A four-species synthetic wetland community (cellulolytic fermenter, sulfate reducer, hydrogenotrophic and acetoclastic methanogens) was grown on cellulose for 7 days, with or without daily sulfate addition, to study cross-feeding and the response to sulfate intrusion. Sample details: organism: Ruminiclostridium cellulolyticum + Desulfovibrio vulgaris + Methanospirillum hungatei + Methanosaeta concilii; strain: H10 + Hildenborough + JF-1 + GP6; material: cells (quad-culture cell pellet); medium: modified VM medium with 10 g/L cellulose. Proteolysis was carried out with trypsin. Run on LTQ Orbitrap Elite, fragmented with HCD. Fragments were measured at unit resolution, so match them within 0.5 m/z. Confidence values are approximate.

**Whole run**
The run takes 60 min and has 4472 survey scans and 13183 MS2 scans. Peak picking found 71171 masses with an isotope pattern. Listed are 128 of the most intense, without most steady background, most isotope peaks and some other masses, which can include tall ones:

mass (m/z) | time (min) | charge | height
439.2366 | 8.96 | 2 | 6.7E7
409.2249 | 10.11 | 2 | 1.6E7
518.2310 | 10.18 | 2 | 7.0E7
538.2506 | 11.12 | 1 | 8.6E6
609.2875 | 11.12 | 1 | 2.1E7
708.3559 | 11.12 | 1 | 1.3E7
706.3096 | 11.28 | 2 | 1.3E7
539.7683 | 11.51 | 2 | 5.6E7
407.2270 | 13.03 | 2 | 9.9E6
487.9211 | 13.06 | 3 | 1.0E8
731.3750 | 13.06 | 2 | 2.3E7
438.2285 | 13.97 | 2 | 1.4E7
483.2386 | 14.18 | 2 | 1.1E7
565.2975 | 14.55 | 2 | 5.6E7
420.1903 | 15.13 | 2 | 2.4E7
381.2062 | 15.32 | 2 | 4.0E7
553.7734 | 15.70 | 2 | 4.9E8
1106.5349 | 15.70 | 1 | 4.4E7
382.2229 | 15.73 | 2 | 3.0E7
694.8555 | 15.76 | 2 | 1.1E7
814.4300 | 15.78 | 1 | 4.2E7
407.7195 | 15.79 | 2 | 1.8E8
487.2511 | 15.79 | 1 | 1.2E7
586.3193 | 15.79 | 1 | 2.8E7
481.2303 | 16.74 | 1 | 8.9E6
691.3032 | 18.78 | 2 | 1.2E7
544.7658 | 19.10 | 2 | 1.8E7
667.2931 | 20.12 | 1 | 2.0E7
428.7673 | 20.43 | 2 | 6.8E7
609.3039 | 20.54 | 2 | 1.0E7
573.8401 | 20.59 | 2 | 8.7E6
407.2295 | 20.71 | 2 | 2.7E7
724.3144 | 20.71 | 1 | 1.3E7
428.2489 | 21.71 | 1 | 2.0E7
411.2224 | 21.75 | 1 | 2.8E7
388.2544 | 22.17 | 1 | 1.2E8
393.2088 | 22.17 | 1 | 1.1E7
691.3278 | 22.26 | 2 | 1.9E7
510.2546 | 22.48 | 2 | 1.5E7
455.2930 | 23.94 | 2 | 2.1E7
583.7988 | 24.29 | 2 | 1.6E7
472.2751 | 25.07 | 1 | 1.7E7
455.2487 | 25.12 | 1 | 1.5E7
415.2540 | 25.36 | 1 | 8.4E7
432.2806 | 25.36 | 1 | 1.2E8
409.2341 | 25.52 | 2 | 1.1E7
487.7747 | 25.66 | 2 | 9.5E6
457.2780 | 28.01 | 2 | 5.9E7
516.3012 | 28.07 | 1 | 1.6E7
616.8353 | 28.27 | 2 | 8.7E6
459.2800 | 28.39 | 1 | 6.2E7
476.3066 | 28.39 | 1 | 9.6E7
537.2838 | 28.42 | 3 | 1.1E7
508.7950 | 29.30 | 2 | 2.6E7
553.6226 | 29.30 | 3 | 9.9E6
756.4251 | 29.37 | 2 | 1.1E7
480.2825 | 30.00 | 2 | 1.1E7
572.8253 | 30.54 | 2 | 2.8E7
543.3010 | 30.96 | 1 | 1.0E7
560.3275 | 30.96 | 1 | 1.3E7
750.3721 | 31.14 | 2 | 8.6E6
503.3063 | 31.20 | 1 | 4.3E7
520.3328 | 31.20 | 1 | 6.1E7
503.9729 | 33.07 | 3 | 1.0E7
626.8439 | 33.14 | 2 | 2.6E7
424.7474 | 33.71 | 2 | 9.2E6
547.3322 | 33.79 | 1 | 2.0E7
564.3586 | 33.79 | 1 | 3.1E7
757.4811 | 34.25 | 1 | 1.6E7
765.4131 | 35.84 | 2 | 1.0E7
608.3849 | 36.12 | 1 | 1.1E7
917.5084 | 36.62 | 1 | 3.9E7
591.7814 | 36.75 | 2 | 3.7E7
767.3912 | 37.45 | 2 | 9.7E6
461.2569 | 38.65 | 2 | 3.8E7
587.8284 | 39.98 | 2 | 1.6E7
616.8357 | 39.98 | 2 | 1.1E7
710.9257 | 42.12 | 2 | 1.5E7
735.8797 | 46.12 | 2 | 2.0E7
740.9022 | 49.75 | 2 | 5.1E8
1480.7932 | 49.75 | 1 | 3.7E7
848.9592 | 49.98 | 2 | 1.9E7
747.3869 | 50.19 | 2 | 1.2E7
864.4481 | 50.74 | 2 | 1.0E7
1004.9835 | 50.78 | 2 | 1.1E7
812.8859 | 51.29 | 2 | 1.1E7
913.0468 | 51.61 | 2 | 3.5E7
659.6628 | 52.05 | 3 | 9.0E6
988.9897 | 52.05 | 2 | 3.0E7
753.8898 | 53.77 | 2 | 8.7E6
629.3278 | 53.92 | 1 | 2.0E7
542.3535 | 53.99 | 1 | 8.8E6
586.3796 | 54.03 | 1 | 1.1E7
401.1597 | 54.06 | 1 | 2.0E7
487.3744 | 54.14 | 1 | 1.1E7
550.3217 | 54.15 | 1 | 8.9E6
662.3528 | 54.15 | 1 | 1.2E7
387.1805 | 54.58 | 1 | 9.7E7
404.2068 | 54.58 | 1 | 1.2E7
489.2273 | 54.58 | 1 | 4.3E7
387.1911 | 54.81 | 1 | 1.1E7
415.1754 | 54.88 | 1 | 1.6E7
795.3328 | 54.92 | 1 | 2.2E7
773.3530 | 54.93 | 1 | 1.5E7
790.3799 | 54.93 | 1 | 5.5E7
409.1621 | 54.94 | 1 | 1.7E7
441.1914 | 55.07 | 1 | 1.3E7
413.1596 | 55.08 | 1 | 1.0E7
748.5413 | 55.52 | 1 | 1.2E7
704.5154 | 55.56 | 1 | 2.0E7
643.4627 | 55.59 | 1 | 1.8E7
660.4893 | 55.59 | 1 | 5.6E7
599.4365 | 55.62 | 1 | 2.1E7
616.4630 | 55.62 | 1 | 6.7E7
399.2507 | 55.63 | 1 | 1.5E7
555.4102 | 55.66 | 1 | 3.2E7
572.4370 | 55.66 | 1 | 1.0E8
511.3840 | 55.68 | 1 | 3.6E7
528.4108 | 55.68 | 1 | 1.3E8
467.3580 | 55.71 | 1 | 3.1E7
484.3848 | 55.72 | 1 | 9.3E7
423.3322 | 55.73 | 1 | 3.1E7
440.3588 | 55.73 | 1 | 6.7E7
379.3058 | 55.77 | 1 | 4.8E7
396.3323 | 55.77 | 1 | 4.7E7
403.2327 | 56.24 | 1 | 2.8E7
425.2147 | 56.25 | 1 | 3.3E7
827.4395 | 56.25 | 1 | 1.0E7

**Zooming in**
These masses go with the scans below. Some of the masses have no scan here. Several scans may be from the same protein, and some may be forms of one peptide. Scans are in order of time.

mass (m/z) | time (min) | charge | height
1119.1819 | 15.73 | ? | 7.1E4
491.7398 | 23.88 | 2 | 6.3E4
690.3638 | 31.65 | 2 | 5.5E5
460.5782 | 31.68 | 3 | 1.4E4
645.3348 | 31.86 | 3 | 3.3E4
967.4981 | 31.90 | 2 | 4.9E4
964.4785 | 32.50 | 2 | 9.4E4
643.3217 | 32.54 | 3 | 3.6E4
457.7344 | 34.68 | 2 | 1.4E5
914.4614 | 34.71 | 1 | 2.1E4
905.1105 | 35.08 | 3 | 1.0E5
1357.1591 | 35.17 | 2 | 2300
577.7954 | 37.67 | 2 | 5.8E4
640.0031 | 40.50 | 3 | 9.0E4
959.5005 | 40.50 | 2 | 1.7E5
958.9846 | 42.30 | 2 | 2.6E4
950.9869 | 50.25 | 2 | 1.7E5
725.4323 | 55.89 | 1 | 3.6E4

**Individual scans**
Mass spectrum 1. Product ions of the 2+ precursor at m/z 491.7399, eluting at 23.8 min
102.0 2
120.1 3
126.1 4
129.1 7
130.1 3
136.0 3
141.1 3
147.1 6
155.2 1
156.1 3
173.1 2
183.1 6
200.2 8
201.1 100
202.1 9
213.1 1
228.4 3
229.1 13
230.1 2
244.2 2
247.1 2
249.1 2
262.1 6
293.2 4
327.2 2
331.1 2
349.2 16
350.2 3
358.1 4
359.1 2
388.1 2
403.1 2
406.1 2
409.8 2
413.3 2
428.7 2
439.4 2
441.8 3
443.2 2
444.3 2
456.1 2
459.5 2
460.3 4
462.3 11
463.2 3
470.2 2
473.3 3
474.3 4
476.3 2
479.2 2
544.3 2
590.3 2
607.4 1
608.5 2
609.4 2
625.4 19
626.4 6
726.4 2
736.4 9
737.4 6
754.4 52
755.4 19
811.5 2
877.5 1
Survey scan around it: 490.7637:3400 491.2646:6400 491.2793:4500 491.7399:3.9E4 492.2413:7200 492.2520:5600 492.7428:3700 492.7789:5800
Peptide candidates:
* DIEYLSDK	99%
Ions assigned: 201.1 a2 | 754.4 y6 | 755.4 y6 M+1 | 625.4 y5 | 349.2 y3 | 229.1 b2 | 462.3 y4 | 736.4 y6-18 | 129.1 y1-18 | 626.4 y5 M+1 | 262.1 y2 | 147.1 y1 | 358.1 b3 | 136.0 immonium Y | 350.2 y3 M+1 | 463.2 y4 M+1 | 244.2 y2-18 | 331.1 y3-18

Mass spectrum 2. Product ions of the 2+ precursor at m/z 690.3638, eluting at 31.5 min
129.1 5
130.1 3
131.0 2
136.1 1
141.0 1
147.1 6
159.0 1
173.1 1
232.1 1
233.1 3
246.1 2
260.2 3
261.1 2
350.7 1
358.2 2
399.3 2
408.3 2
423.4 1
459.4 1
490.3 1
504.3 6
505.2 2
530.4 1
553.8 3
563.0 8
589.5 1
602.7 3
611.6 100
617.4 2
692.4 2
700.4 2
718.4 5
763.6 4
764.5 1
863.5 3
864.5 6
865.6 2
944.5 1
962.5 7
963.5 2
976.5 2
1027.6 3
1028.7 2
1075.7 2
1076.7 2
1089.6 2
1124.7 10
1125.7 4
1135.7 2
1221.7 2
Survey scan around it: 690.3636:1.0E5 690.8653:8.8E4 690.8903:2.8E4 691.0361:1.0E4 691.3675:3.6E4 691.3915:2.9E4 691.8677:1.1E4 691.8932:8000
Peptide candidates:
* SAPPYTASTPFIK	99%
Ions assigned: 611.6 y11^2 | 1124.7 y10 | 563.0 y10^2 | 864.5 y8 | 147.1 y1 | 504.3 y4 | 129.1 y1-18 | 1125.7 y10 M+1 | 763.6 y7 | 1027.6 y9 | 553.8 y10-18^2 | 260.2 y2 | 1028.7 y9 M+1 | 865.6 y8 M+1 | 505.2 y4 M+1 | 764.5 y7 M+1

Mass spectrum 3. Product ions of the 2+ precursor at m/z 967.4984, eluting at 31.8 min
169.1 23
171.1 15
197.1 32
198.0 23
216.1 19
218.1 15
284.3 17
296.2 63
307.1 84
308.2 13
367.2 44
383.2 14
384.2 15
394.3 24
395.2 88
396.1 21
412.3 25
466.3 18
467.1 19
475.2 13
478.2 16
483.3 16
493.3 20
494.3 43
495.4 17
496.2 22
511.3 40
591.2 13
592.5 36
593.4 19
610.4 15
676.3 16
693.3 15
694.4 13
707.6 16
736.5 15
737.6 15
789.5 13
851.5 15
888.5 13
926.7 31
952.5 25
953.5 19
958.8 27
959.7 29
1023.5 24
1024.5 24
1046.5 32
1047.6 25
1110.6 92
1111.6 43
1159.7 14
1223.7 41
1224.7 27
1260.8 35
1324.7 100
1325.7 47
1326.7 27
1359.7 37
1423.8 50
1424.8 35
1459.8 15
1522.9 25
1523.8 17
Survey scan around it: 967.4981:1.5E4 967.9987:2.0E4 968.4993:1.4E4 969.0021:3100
Peptide candidates:
* QSPVVVTLSATDNM(ox)TGVAK	99%
Ions assigned: 1324.7 y13 | 1110.6 y11 | 395.2 b4-17 | 296.2 b3-17 | 1423.8 y14 | 1325.7 y13 M+1 | 1111.6 y11 M+1 | 494.3 b5-17 | 1223.7 y12 | 511.3 b5 | 592.5 b6-18 | 1424.8 y14 M+1 | 1224.7 y12 M+1 | 958.8 p-18^2 | 412.3 b4 | 952.5 y9 | 1522.9 y15 | 394.3 b4-18 | 1023.5 y10 | 396.1 b4-17 M+1 | 493.3 b5-18 | 216.1 b2 | 953.5 y9 M+1 | 495.4 b5-17 M+1 | 1523.8 y15 M+1 | 483.3 a5 | 851.5 y8 | 384.2 a4 | 1459.8 b14 | 736.5 y7 | 218.1 y2 | 610.4 b6 | 475.2 y5

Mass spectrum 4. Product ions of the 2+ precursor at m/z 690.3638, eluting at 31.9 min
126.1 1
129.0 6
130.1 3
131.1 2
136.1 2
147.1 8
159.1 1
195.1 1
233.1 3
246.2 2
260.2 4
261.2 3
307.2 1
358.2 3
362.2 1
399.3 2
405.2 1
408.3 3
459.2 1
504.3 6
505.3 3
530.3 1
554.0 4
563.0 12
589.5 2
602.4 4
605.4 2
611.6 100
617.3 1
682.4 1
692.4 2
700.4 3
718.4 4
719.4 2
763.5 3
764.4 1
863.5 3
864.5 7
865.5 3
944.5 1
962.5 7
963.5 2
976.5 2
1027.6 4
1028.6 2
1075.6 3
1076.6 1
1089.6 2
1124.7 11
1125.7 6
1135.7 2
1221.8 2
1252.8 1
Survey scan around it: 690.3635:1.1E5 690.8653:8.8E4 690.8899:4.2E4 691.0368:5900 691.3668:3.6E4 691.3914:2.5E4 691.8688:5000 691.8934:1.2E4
The same precursor as scan 2 and at about the same time. The peaks in common include scan 2's y2, y4, y7, y8, y9, y10, y10^2 and y11^2.
Peptide candidates:
* SAPPYTASTPFIK	99%
Ions assigned: 611.6 y11^2 | 563.0 y10^2 | 1124.7 y10 | 147.1 y1 | 864.5 y8 | 1125.7 y10 M+1 | 504.3 y4 | 129.0 y1-18 | 1027.6 y9 | 260.2 y2 | 602.4 y11-18^2 | 554.0 y10-18^2 | 763.5 y7 | 865.5 y8 M+1 | 505.3 y4 M+1 | 692.4 y6 | 1028.6 y9 M+1 | 136.1 immonium Y | 605.4 y5 | 764.4 y7 M+1

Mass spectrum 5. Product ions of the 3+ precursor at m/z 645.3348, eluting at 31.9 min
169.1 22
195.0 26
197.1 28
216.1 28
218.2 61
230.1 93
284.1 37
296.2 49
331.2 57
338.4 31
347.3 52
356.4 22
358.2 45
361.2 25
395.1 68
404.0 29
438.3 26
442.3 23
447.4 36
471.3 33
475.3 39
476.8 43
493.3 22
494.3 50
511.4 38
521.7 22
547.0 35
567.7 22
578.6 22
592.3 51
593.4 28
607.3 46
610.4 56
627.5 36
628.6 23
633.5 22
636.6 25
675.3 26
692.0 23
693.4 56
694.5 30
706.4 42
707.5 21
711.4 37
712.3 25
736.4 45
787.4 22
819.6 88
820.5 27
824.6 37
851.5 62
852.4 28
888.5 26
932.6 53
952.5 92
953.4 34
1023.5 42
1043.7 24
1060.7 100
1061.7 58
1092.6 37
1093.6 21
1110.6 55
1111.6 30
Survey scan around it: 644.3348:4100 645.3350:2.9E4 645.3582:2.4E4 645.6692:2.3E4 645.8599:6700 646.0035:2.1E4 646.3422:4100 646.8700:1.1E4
Same neutral mass as scan 3, at another charge and at about the same time. Recurring here: that scan's b6, y2, y5, y7, y8, y9, y10 and y11.
Peptide candidates:
* QSPVVVTLSATDNM(ox)TGVAK	99%
Ions assigned: 952.5 y9 | 851.5 y8 | 218.2 y2 | 610.4 b6 | 693.4 b7-18 | 1110.6 y11 | 494.3 b5-17 | 736.4 y7 | 476.8 y9^2 | 1023.5 y10 | 475.3 y5 | 511.4 b5 | 824.6 b8 | 711.4 b7 | 447.4 b9-18^2 | 953.4 y9 M+1 | 1111.6 y11 M+1 | 694.5 b7-18 M+1 | 216.1 b2 | 852.4 y8 M+1 | 356.4 b7^2 or y4-18 | 493.3 b5-18

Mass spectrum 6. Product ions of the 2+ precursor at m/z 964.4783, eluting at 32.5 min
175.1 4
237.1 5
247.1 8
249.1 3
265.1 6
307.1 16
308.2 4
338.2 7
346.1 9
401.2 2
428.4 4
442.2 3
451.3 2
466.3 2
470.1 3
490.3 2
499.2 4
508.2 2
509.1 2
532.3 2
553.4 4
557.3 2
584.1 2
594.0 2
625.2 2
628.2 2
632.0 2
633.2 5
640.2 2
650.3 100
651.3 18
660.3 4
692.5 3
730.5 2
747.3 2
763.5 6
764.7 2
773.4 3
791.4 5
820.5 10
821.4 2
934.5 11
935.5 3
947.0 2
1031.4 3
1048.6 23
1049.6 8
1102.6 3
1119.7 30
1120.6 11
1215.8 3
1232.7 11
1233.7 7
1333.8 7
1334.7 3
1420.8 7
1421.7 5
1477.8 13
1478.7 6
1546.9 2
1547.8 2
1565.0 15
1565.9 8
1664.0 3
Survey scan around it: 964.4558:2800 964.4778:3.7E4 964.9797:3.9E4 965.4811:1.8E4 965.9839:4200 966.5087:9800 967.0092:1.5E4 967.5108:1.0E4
Peptide candidates:
* YTVSGSTLANNGIPSQYR	99%
Ions assigned: 650.3 y5 | 1119.7 y10 | 1048.6 y9 | 651.3 y5 M+1 | 1565.0 y15 | 1477.8 y14 | 1232.7 y11 | 934.5 y8 | 1120.6 y10 M+1 | 820.5 y7 | 346.1 b3-18 | 247.1 b2-18 | 1049.6 y9 M+1 | 1565.9 y15 M+1 | 1233.7 y11 M+1 | 338.2 y2 | 1333.8 y12 | 1420.8 y13 | 763.5 y6 | 265.1 b2 | 1478.7 y14 M+1 | 791.4 b8-18 | 1421.7 y13 M+1 | 175.1 y1 | 553.4 y4 | 1215.8 y11-17 | 1102.6 y10-17 | 1334.7 y12 M+1 | 1664.0 y16 | 935.5 y8 M+1 | 821.4 y7 M+1 | 490.3 b5-18 | 466.3 y3 | 1546.9 y15-18 | 451.3 b4 | 764.7 y6 M+1

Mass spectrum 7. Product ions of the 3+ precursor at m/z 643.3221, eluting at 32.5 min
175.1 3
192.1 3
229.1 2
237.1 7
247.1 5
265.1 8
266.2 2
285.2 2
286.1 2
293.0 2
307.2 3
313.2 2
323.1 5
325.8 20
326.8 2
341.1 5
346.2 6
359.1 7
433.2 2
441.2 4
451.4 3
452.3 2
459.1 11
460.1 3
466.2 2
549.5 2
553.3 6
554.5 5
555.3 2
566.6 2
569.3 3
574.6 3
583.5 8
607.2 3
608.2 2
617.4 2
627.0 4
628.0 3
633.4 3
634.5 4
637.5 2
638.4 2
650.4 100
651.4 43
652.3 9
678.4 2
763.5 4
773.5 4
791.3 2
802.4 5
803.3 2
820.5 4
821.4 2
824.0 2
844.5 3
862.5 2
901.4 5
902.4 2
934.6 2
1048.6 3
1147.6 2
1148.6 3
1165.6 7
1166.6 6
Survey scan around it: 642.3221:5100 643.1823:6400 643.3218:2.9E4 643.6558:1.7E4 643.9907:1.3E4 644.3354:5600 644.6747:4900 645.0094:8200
The same neutral mass as scan 6, at another charge and at about the same time. Shared peaks include scan 6's y1, y3, y4, y5, y6, y7, y8 and y9.
Peptide candidates:
* YTVSGSTLANNGIPSQYR	99%
Ions assigned: 650.4 y5 | 651.4 y5 M+1 | 325.8 y5^2 | 265.1 b2 | 583.5 b12^2 | 1165.6 b12 | 237.1 a2 | 346.2 b3-18 | 1166.6 b12 M+1 | 553.3 y4 | 247.1 b2-18 | 820.5 y7 | 763.5 y6 | 1148.6 b12-17 | 451.4 b4 | 175.1 y1 | 1048.6 y9 | 821.4 y7 M+1 | 934.6 y8 | 1147.6 b12-18 | 433.2 b4-18 | 466.2 y3 | 678.4 b7-18 | 862.5 b9-18

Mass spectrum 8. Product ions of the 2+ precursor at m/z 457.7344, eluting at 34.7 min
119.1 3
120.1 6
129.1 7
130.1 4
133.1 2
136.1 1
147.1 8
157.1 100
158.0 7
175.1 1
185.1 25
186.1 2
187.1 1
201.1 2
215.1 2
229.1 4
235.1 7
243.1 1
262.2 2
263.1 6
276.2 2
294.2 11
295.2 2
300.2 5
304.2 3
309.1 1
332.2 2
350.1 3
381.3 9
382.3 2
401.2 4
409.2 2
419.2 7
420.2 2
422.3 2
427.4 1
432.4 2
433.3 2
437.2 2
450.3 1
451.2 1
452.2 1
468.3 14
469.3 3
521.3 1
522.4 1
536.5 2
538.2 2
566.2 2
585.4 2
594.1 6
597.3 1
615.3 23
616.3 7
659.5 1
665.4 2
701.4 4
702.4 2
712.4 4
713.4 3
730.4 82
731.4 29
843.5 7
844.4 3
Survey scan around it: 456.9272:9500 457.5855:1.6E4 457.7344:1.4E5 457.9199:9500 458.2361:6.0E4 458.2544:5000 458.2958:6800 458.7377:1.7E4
Peptide candidates:
* ALDFSSFK	99%
Ions assigned: 157.1 a2 | 730.4 y6 | 731.4 y6 M+1 | 185.1 b2 | 615.3 y5 | 468.3 y4 | 294.2 y2 | 381.3 y3 | 147.1 y1 | 129.1 y1-18 | 843.5 y7 | 616.3 y5 M+1 | 120.1 immonium F | 300.2 b3 | 712.4 y6-18 | 844.4 y7 M+1 | 469.3 y4 M+1 | 276.2 y2-18 | 382.3 y3 M+1

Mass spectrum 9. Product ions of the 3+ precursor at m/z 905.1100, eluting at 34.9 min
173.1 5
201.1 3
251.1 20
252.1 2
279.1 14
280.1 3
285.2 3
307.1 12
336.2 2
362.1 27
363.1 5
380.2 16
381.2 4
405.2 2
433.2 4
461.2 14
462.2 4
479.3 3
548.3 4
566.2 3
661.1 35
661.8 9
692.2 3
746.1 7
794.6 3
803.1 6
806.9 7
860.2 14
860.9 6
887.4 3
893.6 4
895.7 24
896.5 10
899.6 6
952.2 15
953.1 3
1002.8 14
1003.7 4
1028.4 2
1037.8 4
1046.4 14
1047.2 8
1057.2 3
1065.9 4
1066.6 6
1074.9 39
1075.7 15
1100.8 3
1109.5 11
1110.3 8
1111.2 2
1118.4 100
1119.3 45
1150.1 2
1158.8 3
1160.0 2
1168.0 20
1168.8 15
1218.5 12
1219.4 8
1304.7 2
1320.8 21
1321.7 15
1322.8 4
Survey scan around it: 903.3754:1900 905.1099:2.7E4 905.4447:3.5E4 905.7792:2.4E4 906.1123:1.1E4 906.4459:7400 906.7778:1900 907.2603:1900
Peptide candidates:
* DYTVSGSTLANNGIPSQYRNGINSGK	99%
Ions assigned: 1118.4 y22^2 | 1074.9 y21^2 | 661.1 y12^2 | 362.1 b3-18 | 895.7 y17^2 | 1320.8 y12 | 1168.0 y23^2 | 251.1 a2 | 380.2 b3 | 952.2 y18^2 | 1321.7 y12 M+1 | 1046.4 y20^2 | 860.2 y16^2 | 461.2 b4-18 | 1002.8 y19^2 | 279.1 b2 | 1218.5 y24^2 | 1109.5 b11 | 1110.3 b11 M+1 | 803.1 y15^2 | 363.1 b3-18 M+1 | 381.2 b3 M+1 | 548.3 b5-18 | 462.2 b4-18 M+1 | 479.3 b4 | 566.2 b5 | 405.2 y4

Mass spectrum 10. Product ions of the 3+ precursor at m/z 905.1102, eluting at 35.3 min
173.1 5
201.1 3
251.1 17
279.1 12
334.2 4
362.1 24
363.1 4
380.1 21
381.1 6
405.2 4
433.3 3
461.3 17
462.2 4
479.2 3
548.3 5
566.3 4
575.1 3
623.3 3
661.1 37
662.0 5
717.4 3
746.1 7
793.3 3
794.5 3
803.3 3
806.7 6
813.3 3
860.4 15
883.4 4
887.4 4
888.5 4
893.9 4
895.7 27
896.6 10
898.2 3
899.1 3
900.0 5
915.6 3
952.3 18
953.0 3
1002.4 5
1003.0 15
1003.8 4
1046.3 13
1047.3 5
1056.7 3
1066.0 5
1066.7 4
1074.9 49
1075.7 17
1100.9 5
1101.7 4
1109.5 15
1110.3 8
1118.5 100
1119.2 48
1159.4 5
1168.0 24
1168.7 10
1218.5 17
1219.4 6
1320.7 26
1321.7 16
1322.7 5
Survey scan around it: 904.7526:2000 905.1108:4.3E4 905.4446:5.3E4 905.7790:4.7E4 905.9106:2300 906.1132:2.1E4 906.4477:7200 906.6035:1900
Same precursor as scan 9 and at about the same time. Shared peaks include scan 9's y17^2, y18^2, y19^2, y20^2, y21^2, y22^2, y23^2 and y24^2.
Peptide candidates:
* DYTVSGSTLANNGIPSQYRNGINSGK	99%
Ions assigned: 1118.5 y22^2 | 1074.9 y21^2 | 661.1 y12^2 | 895.7 y17^2 | 1320.7 y12 | 362.1 b3-18 | 1168.0 y23^2 | 380.1 b3 | 952.3 y18^2 | 461.3 b4-18 | 1218.5 y24^2 | 251.1 a2 | 1321.7 y12 M+1 | 1109.5 b11 | 1046.3 y20^2 | 279.1 b2 | 1110.3 b11 M+1 | 381.1 b3 M+1 | 548.3 b5-18 | 1002.4 y19^2 | 363.1 b3-18 M+1 | 566.3 b5 | 462.2 b4-18 M+1 | 405.2 y4 | 717.4 y13^2 | 479.2 b4 | 575.1 y6 | 623.3 b6 | 793.3 b8-18

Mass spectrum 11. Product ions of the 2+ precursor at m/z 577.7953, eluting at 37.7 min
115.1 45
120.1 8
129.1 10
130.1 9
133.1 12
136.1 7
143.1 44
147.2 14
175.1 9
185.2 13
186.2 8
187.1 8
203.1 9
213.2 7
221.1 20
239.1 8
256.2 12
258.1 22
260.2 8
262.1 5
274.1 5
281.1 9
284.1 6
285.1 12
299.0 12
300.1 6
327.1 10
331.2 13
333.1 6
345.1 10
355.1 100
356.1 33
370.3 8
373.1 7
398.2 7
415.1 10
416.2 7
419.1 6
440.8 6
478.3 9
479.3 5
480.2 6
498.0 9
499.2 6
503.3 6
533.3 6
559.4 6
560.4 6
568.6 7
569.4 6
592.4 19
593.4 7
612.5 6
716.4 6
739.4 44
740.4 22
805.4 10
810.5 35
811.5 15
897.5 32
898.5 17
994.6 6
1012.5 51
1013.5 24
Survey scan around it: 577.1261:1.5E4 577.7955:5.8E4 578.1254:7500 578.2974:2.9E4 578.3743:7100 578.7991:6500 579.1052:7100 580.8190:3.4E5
Peptide candidates:
* AADSAFNFALK	99%
Ions assigned: 1012.5 y9 | 115.1 a2 | 143.1 b2 | 739.4 y6 | 810.5 y7 | 897.5 y8 | 1013.5 y9 M+1 | 258.1 b3 | 740.4 y6 M+1 | 592.4 y5 | 898.5 y8 M+1 | 811.5 y7 M+1 | 147.2 y1 | 331.2 y3 | 129.1 y1-18 | 327.1 b4-18 | 345.1 b4 | 478.3 y4 | 120.1 immonium F | 260.2 y2 | 370.3 y6^2 | 416.2 b5 | 398.2 b5-18 | 593.4 y5 M+1 | 994.6 y9-18

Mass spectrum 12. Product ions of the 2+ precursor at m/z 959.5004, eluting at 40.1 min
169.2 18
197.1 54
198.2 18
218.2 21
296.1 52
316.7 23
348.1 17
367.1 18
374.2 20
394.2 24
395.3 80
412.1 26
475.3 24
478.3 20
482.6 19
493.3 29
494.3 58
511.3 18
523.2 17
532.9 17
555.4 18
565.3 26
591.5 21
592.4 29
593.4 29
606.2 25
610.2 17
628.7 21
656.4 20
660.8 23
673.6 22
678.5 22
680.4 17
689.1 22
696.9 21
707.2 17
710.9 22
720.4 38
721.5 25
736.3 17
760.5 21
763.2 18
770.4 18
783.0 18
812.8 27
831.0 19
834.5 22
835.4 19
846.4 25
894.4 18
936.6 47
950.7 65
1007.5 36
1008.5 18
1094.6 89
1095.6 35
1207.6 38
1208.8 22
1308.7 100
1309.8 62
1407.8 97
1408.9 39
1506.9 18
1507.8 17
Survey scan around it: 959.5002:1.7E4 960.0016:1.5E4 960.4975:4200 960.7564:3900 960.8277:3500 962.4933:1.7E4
Compared with scan 3, the neutral mass is about 16.00 Da lighter. The peaks in common include that scan's b4, b5, b6, y2 and y5. Moved by the same mass: scan 3's y7 to 720.4, y9 to 936.6, y10 to 1007.5, y11 to 1094.6, y12 to 1207.6.
Peptide candidates:
* QSPVVVTLSATDNMTGVAK	99%
Ions assigned: 1308.7 y13 | 1407.8 y14 | 1094.6 y11 | 395.3 b4-17 | 950.7 p-18^2 | 1309.8 y13 M+1 | 494.3 b5-17 | 296.1 b3-17 | 936.6 y9 | 1408.9 y14 M+1 | 1207.6 y12 | 720.4 y7 | 1007.5 y10 | 1095.6 y11 M+1 | 493.3 b5-18 | 592.4 b6-18 | 412.1 b4 | 606.2 y6 | 394.2 b4-18 | 475.3 y5 | 1208.8 y12 M+1 | 218.2 y2 | 374.2 y4 | 511.3 b5 | 894.4 b9-17 | 1008.5 y10 M+1 | 1506.9 y15 | 1507.8 y15 M+1 | 610.2 b6

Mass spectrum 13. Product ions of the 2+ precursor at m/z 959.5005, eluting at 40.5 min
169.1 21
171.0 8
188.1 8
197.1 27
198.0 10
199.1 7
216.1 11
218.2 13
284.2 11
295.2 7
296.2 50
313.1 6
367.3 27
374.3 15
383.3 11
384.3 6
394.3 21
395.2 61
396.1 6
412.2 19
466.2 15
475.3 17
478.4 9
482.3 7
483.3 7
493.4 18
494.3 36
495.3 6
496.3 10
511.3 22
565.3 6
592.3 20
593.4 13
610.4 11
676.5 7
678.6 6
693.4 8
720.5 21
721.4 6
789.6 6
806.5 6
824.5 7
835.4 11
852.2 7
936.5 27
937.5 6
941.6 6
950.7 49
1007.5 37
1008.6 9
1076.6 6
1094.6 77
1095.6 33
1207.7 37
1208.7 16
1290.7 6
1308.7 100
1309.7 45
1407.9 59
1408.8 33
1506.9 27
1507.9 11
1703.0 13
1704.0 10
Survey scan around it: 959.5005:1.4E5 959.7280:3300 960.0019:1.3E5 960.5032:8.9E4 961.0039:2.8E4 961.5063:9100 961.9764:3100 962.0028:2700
Same precursor as scan 12 and at about the same time. Recurring here: that scan's y7, y9, y10, y11, y12, y13, y14 and y15.
Peptide candidates:
* QSPVVVTLSATDNMTGVAK	99%
Ions assigned: 1308.7 y13 | 1094.6 y11 | 395.2 b4-17 | 1407.9 y14 | 296.2 b3-17 | 950.7 p-18^2 | 1309.7 y13 M+1 | 1207.7 y12 | 1007.5 y10 | 494.3 b5-17 | 1408.8 y14 M+1 | 1095.6 y11 M+1 | 936.5 y9 | 1506.9 y15 | 511.3 b5 | 394.3 b4-18 | 720.5 y7 | 592.3 b6-18 | 412.2 b4 | 493.4 b5-18 | 475.3 y5 | 1208.7 y12 M+1 | 374.3 y4 | 218.2 y2 | 1703.0 y17 | 1507.9 y15 M+1 | 610.4 b6 | 216.1 b2 | 835.4 y8 | 1704.0 y17 M+1 | 1008.6 y10 M+1 | 188.1 a2 | 693.4 b7-18 | 852.2 y17^2 | 824.5 b8 | 295.2 b3-18 | 1290.7 y13-18 | 806.5 b8-18 | 313.1 b3 | 396.1 b4-17 M+1 | 495.3 b5-17 M+1 | 721.4 y7 M+1 | 937.5 y9 M+1 | 1076.6 y11-18

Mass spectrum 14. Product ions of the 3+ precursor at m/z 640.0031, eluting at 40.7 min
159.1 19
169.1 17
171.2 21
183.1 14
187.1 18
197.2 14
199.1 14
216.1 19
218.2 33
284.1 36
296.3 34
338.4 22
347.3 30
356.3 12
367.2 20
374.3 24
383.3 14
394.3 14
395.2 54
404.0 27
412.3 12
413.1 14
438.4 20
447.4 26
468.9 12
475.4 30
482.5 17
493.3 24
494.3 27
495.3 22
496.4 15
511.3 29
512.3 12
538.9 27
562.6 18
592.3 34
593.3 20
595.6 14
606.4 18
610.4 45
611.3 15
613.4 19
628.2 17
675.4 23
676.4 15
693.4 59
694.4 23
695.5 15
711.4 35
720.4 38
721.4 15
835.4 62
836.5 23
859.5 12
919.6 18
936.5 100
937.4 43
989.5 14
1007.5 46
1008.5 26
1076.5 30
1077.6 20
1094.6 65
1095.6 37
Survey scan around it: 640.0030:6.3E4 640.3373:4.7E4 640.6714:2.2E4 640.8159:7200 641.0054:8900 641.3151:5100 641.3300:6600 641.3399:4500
The same neutral mass as scan 13, in a different charge state and at about the same time. The peaks in common include scan 13's y2, y4, y5, y7, y8, y9, y10 and y11.
Peptide candidates:
* QSPVVVTLSATDNMTGVAK	99%
Ions assigned: 936.5 y9 | 1094.6 y11 | 835.4 y8 | 693.4 b7-18 | 395.2 b4-17 | 1007.5 y10 | 610.4 b6 | 937.4 y9 M+1 | 720.4 y7 | 1095.6 y11 M+1 | 711.4 b7 | 218.2 y2 | 1076.5 y11-18 | 475.4 y5 | 511.3 b5 | 494.3 b5-17 | 1008.5 y10 M+1 | 447.4 b9-18^2 | 374.3 y4 | 493.3 b5-18 | 836.5 y8 M+1 | 1077.6 y11-18 M+1 | 216.1 b2 | 606.4 y6 | 611.3 b6 M+1 | 721.4 y7 M+1 | 199.1 b2-17 | 989.5 y10-18 | 356.3 y4-18 or b7^2 | 412.3 b4 | 468.9 y9^2 | 512.3 b5 M+1

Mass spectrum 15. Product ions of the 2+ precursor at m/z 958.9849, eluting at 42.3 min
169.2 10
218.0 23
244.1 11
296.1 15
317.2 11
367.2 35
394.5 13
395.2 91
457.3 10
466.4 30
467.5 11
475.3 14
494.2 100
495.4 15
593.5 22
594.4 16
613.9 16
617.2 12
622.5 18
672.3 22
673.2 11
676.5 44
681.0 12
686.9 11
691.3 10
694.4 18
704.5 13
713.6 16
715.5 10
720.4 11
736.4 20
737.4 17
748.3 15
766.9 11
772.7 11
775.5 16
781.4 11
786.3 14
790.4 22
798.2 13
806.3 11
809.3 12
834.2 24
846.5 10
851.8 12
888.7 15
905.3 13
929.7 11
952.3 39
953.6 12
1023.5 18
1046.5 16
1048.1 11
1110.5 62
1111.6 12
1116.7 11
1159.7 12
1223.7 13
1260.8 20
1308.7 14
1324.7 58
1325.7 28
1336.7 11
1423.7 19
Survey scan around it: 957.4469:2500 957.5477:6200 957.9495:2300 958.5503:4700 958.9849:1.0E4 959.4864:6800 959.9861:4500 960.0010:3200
Compared with scan 3, the neutral mass is about 17.03 Da lighter. Recurring here: scan 3's y5, y7, y9, y10, y11, y12, y13 and y14. Moved by the same mass: scan 3's b4 to 395.2, b5 to 494.2, b6 to 593.5.
Peptide candidates:
* (pyro)-QSPVVVTLSATDNM(ox)TGVAK	99%
Ions assigned: 494.2 b5 | 395.2 b4 | 1110.5 y11 | 1324.7 y13 | 676.5 b7-18 | 952.3 y9 | 367.2 a4 | 1325.7 y13 M+1 | 218.0 y2 | 593.5 b6 | 790.4 b8-17 | 736.4 y7 | 1423.7 y14 | 1023.5 y10 | 694.4 b7 | 296.1 b3 | 495.4 b5 M+1 | 475.3 y5 | 1223.7 y12 | 1111.6 y11 M+1 | 317.2 y3 | 457.3 y5-18

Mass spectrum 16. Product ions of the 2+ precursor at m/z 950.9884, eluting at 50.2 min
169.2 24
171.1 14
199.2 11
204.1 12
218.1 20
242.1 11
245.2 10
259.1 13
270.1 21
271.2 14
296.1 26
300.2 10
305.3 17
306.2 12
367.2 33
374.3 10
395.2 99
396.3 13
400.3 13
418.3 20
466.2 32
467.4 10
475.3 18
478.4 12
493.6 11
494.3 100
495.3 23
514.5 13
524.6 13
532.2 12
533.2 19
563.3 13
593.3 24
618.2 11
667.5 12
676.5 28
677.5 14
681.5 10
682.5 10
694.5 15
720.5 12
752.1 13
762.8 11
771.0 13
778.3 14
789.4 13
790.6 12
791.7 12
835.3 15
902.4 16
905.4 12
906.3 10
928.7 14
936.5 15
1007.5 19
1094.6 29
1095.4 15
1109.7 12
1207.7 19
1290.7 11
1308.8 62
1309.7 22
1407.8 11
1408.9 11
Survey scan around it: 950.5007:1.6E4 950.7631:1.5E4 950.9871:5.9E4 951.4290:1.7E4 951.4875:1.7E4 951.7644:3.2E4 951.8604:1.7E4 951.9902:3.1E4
Compared with scan 15, this peptide measures about 15.99 Da lighter. The peaks in common include that scan's b3, b4, b5, b6, b7, y2 and y5. Moved by the same mass: that scan's y7 to 720.5, y9 to 936.5, y10 to 1007.5, y11 to 1094.6, y12 to 1207.7.
Peptide candidates:
* (pyro)-QSPVVVTLSATDNMTGVAK	99%
Ions assigned: 494.3 b5 | 395.2 b4 | 1308.8 y13 | 367.2 a4 | 466.2 a5 | 1094.6 y11 | 676.5 b7-18 | 296.1 b3 | 593.3 b6 | 495.3 b5 M+1 | 1309.7 y13 M+1 | 218.1 y2 | 1207.7 y12 | 1007.5 y10 | 475.3 y5 | 694.5 b7 | 1095.4 y11 M+1 | 835.3 y8 | 936.5 y9 | 171.1 a2 | 677.5 b7-18 M+1 | 396.3 b4 M+1 | 789.4 b8-18 | 720.5 y7 | 1290.7 y13-18 | 1407.8 y14 | 199.2 b2 | 1408.9 y14 M+1 | 374.3 y4

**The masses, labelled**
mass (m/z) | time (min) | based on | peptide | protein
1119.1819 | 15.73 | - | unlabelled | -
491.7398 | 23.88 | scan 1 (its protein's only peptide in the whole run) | DIEYLSDK | dtd (rests on one peptide)
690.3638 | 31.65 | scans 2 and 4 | SAPPYTASTPFIK | cellulase (B8I3M0)
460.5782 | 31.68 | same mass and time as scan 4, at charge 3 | SAPPYTASTPFIK | cellulase (B8I3M0)
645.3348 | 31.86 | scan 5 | QSPVVVTLSATDNM(ox)TGVAK | Fibronectin type III domain protein (B8I7A5)
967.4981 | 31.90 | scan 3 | QSPVVVTLSATDNM(ox)TGVAK | Fibronectin type III domain protein (B8I7A5)
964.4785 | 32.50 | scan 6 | YTVSGSTLANNGIPSQYR | cellulase (B8I3M0)
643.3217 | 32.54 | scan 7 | YTVSGSTLANNGIPSQYR | cellulase (B8I3M0)
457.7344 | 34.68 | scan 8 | ALDFSSFK | cellulase (B8I3M0)
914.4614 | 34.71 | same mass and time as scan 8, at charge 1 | ALDFSSFK | cellulase (B8I3M0)
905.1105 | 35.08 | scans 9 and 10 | DYTVSGSTLANNGIPSQYRNGINSGK | cellulase (B8I3M0)
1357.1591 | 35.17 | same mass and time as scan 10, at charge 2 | DYTVSGSTLANNGIPSQYRNGINSGK | cellulase (B8I3M0)
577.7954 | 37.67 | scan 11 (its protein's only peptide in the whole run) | AADSAFNFALK | Universal stress protein family (Q72FF3) (rests on one peptide)
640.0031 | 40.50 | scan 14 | QSPVVVTLSATDNMTGVAK | Fibronectin type III domain protein (B8I7A5)
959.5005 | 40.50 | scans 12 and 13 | QSPVVVTLSATDNMTGVAK | Fibronectin type III domain protein (B8I7A5)
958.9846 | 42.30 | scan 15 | (pyro)-QSPVVVTLSATDNM(ox)TGVAK | Fibronectin type III domain protein (B8I7A5)
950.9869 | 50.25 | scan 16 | (pyro)-QSPVVVTLSATDNMTGVAK | Fibronectin type III domain protein (B8I7A5)
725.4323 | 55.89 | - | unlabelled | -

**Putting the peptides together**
- Scans 2, 4, 6, 7, 8, 9 and 10: 4 peptides of cellulase (Ccel_2017, B8I3M0). These scans cover residues 71-96, 114-126 and 252-259 of its 303 residues.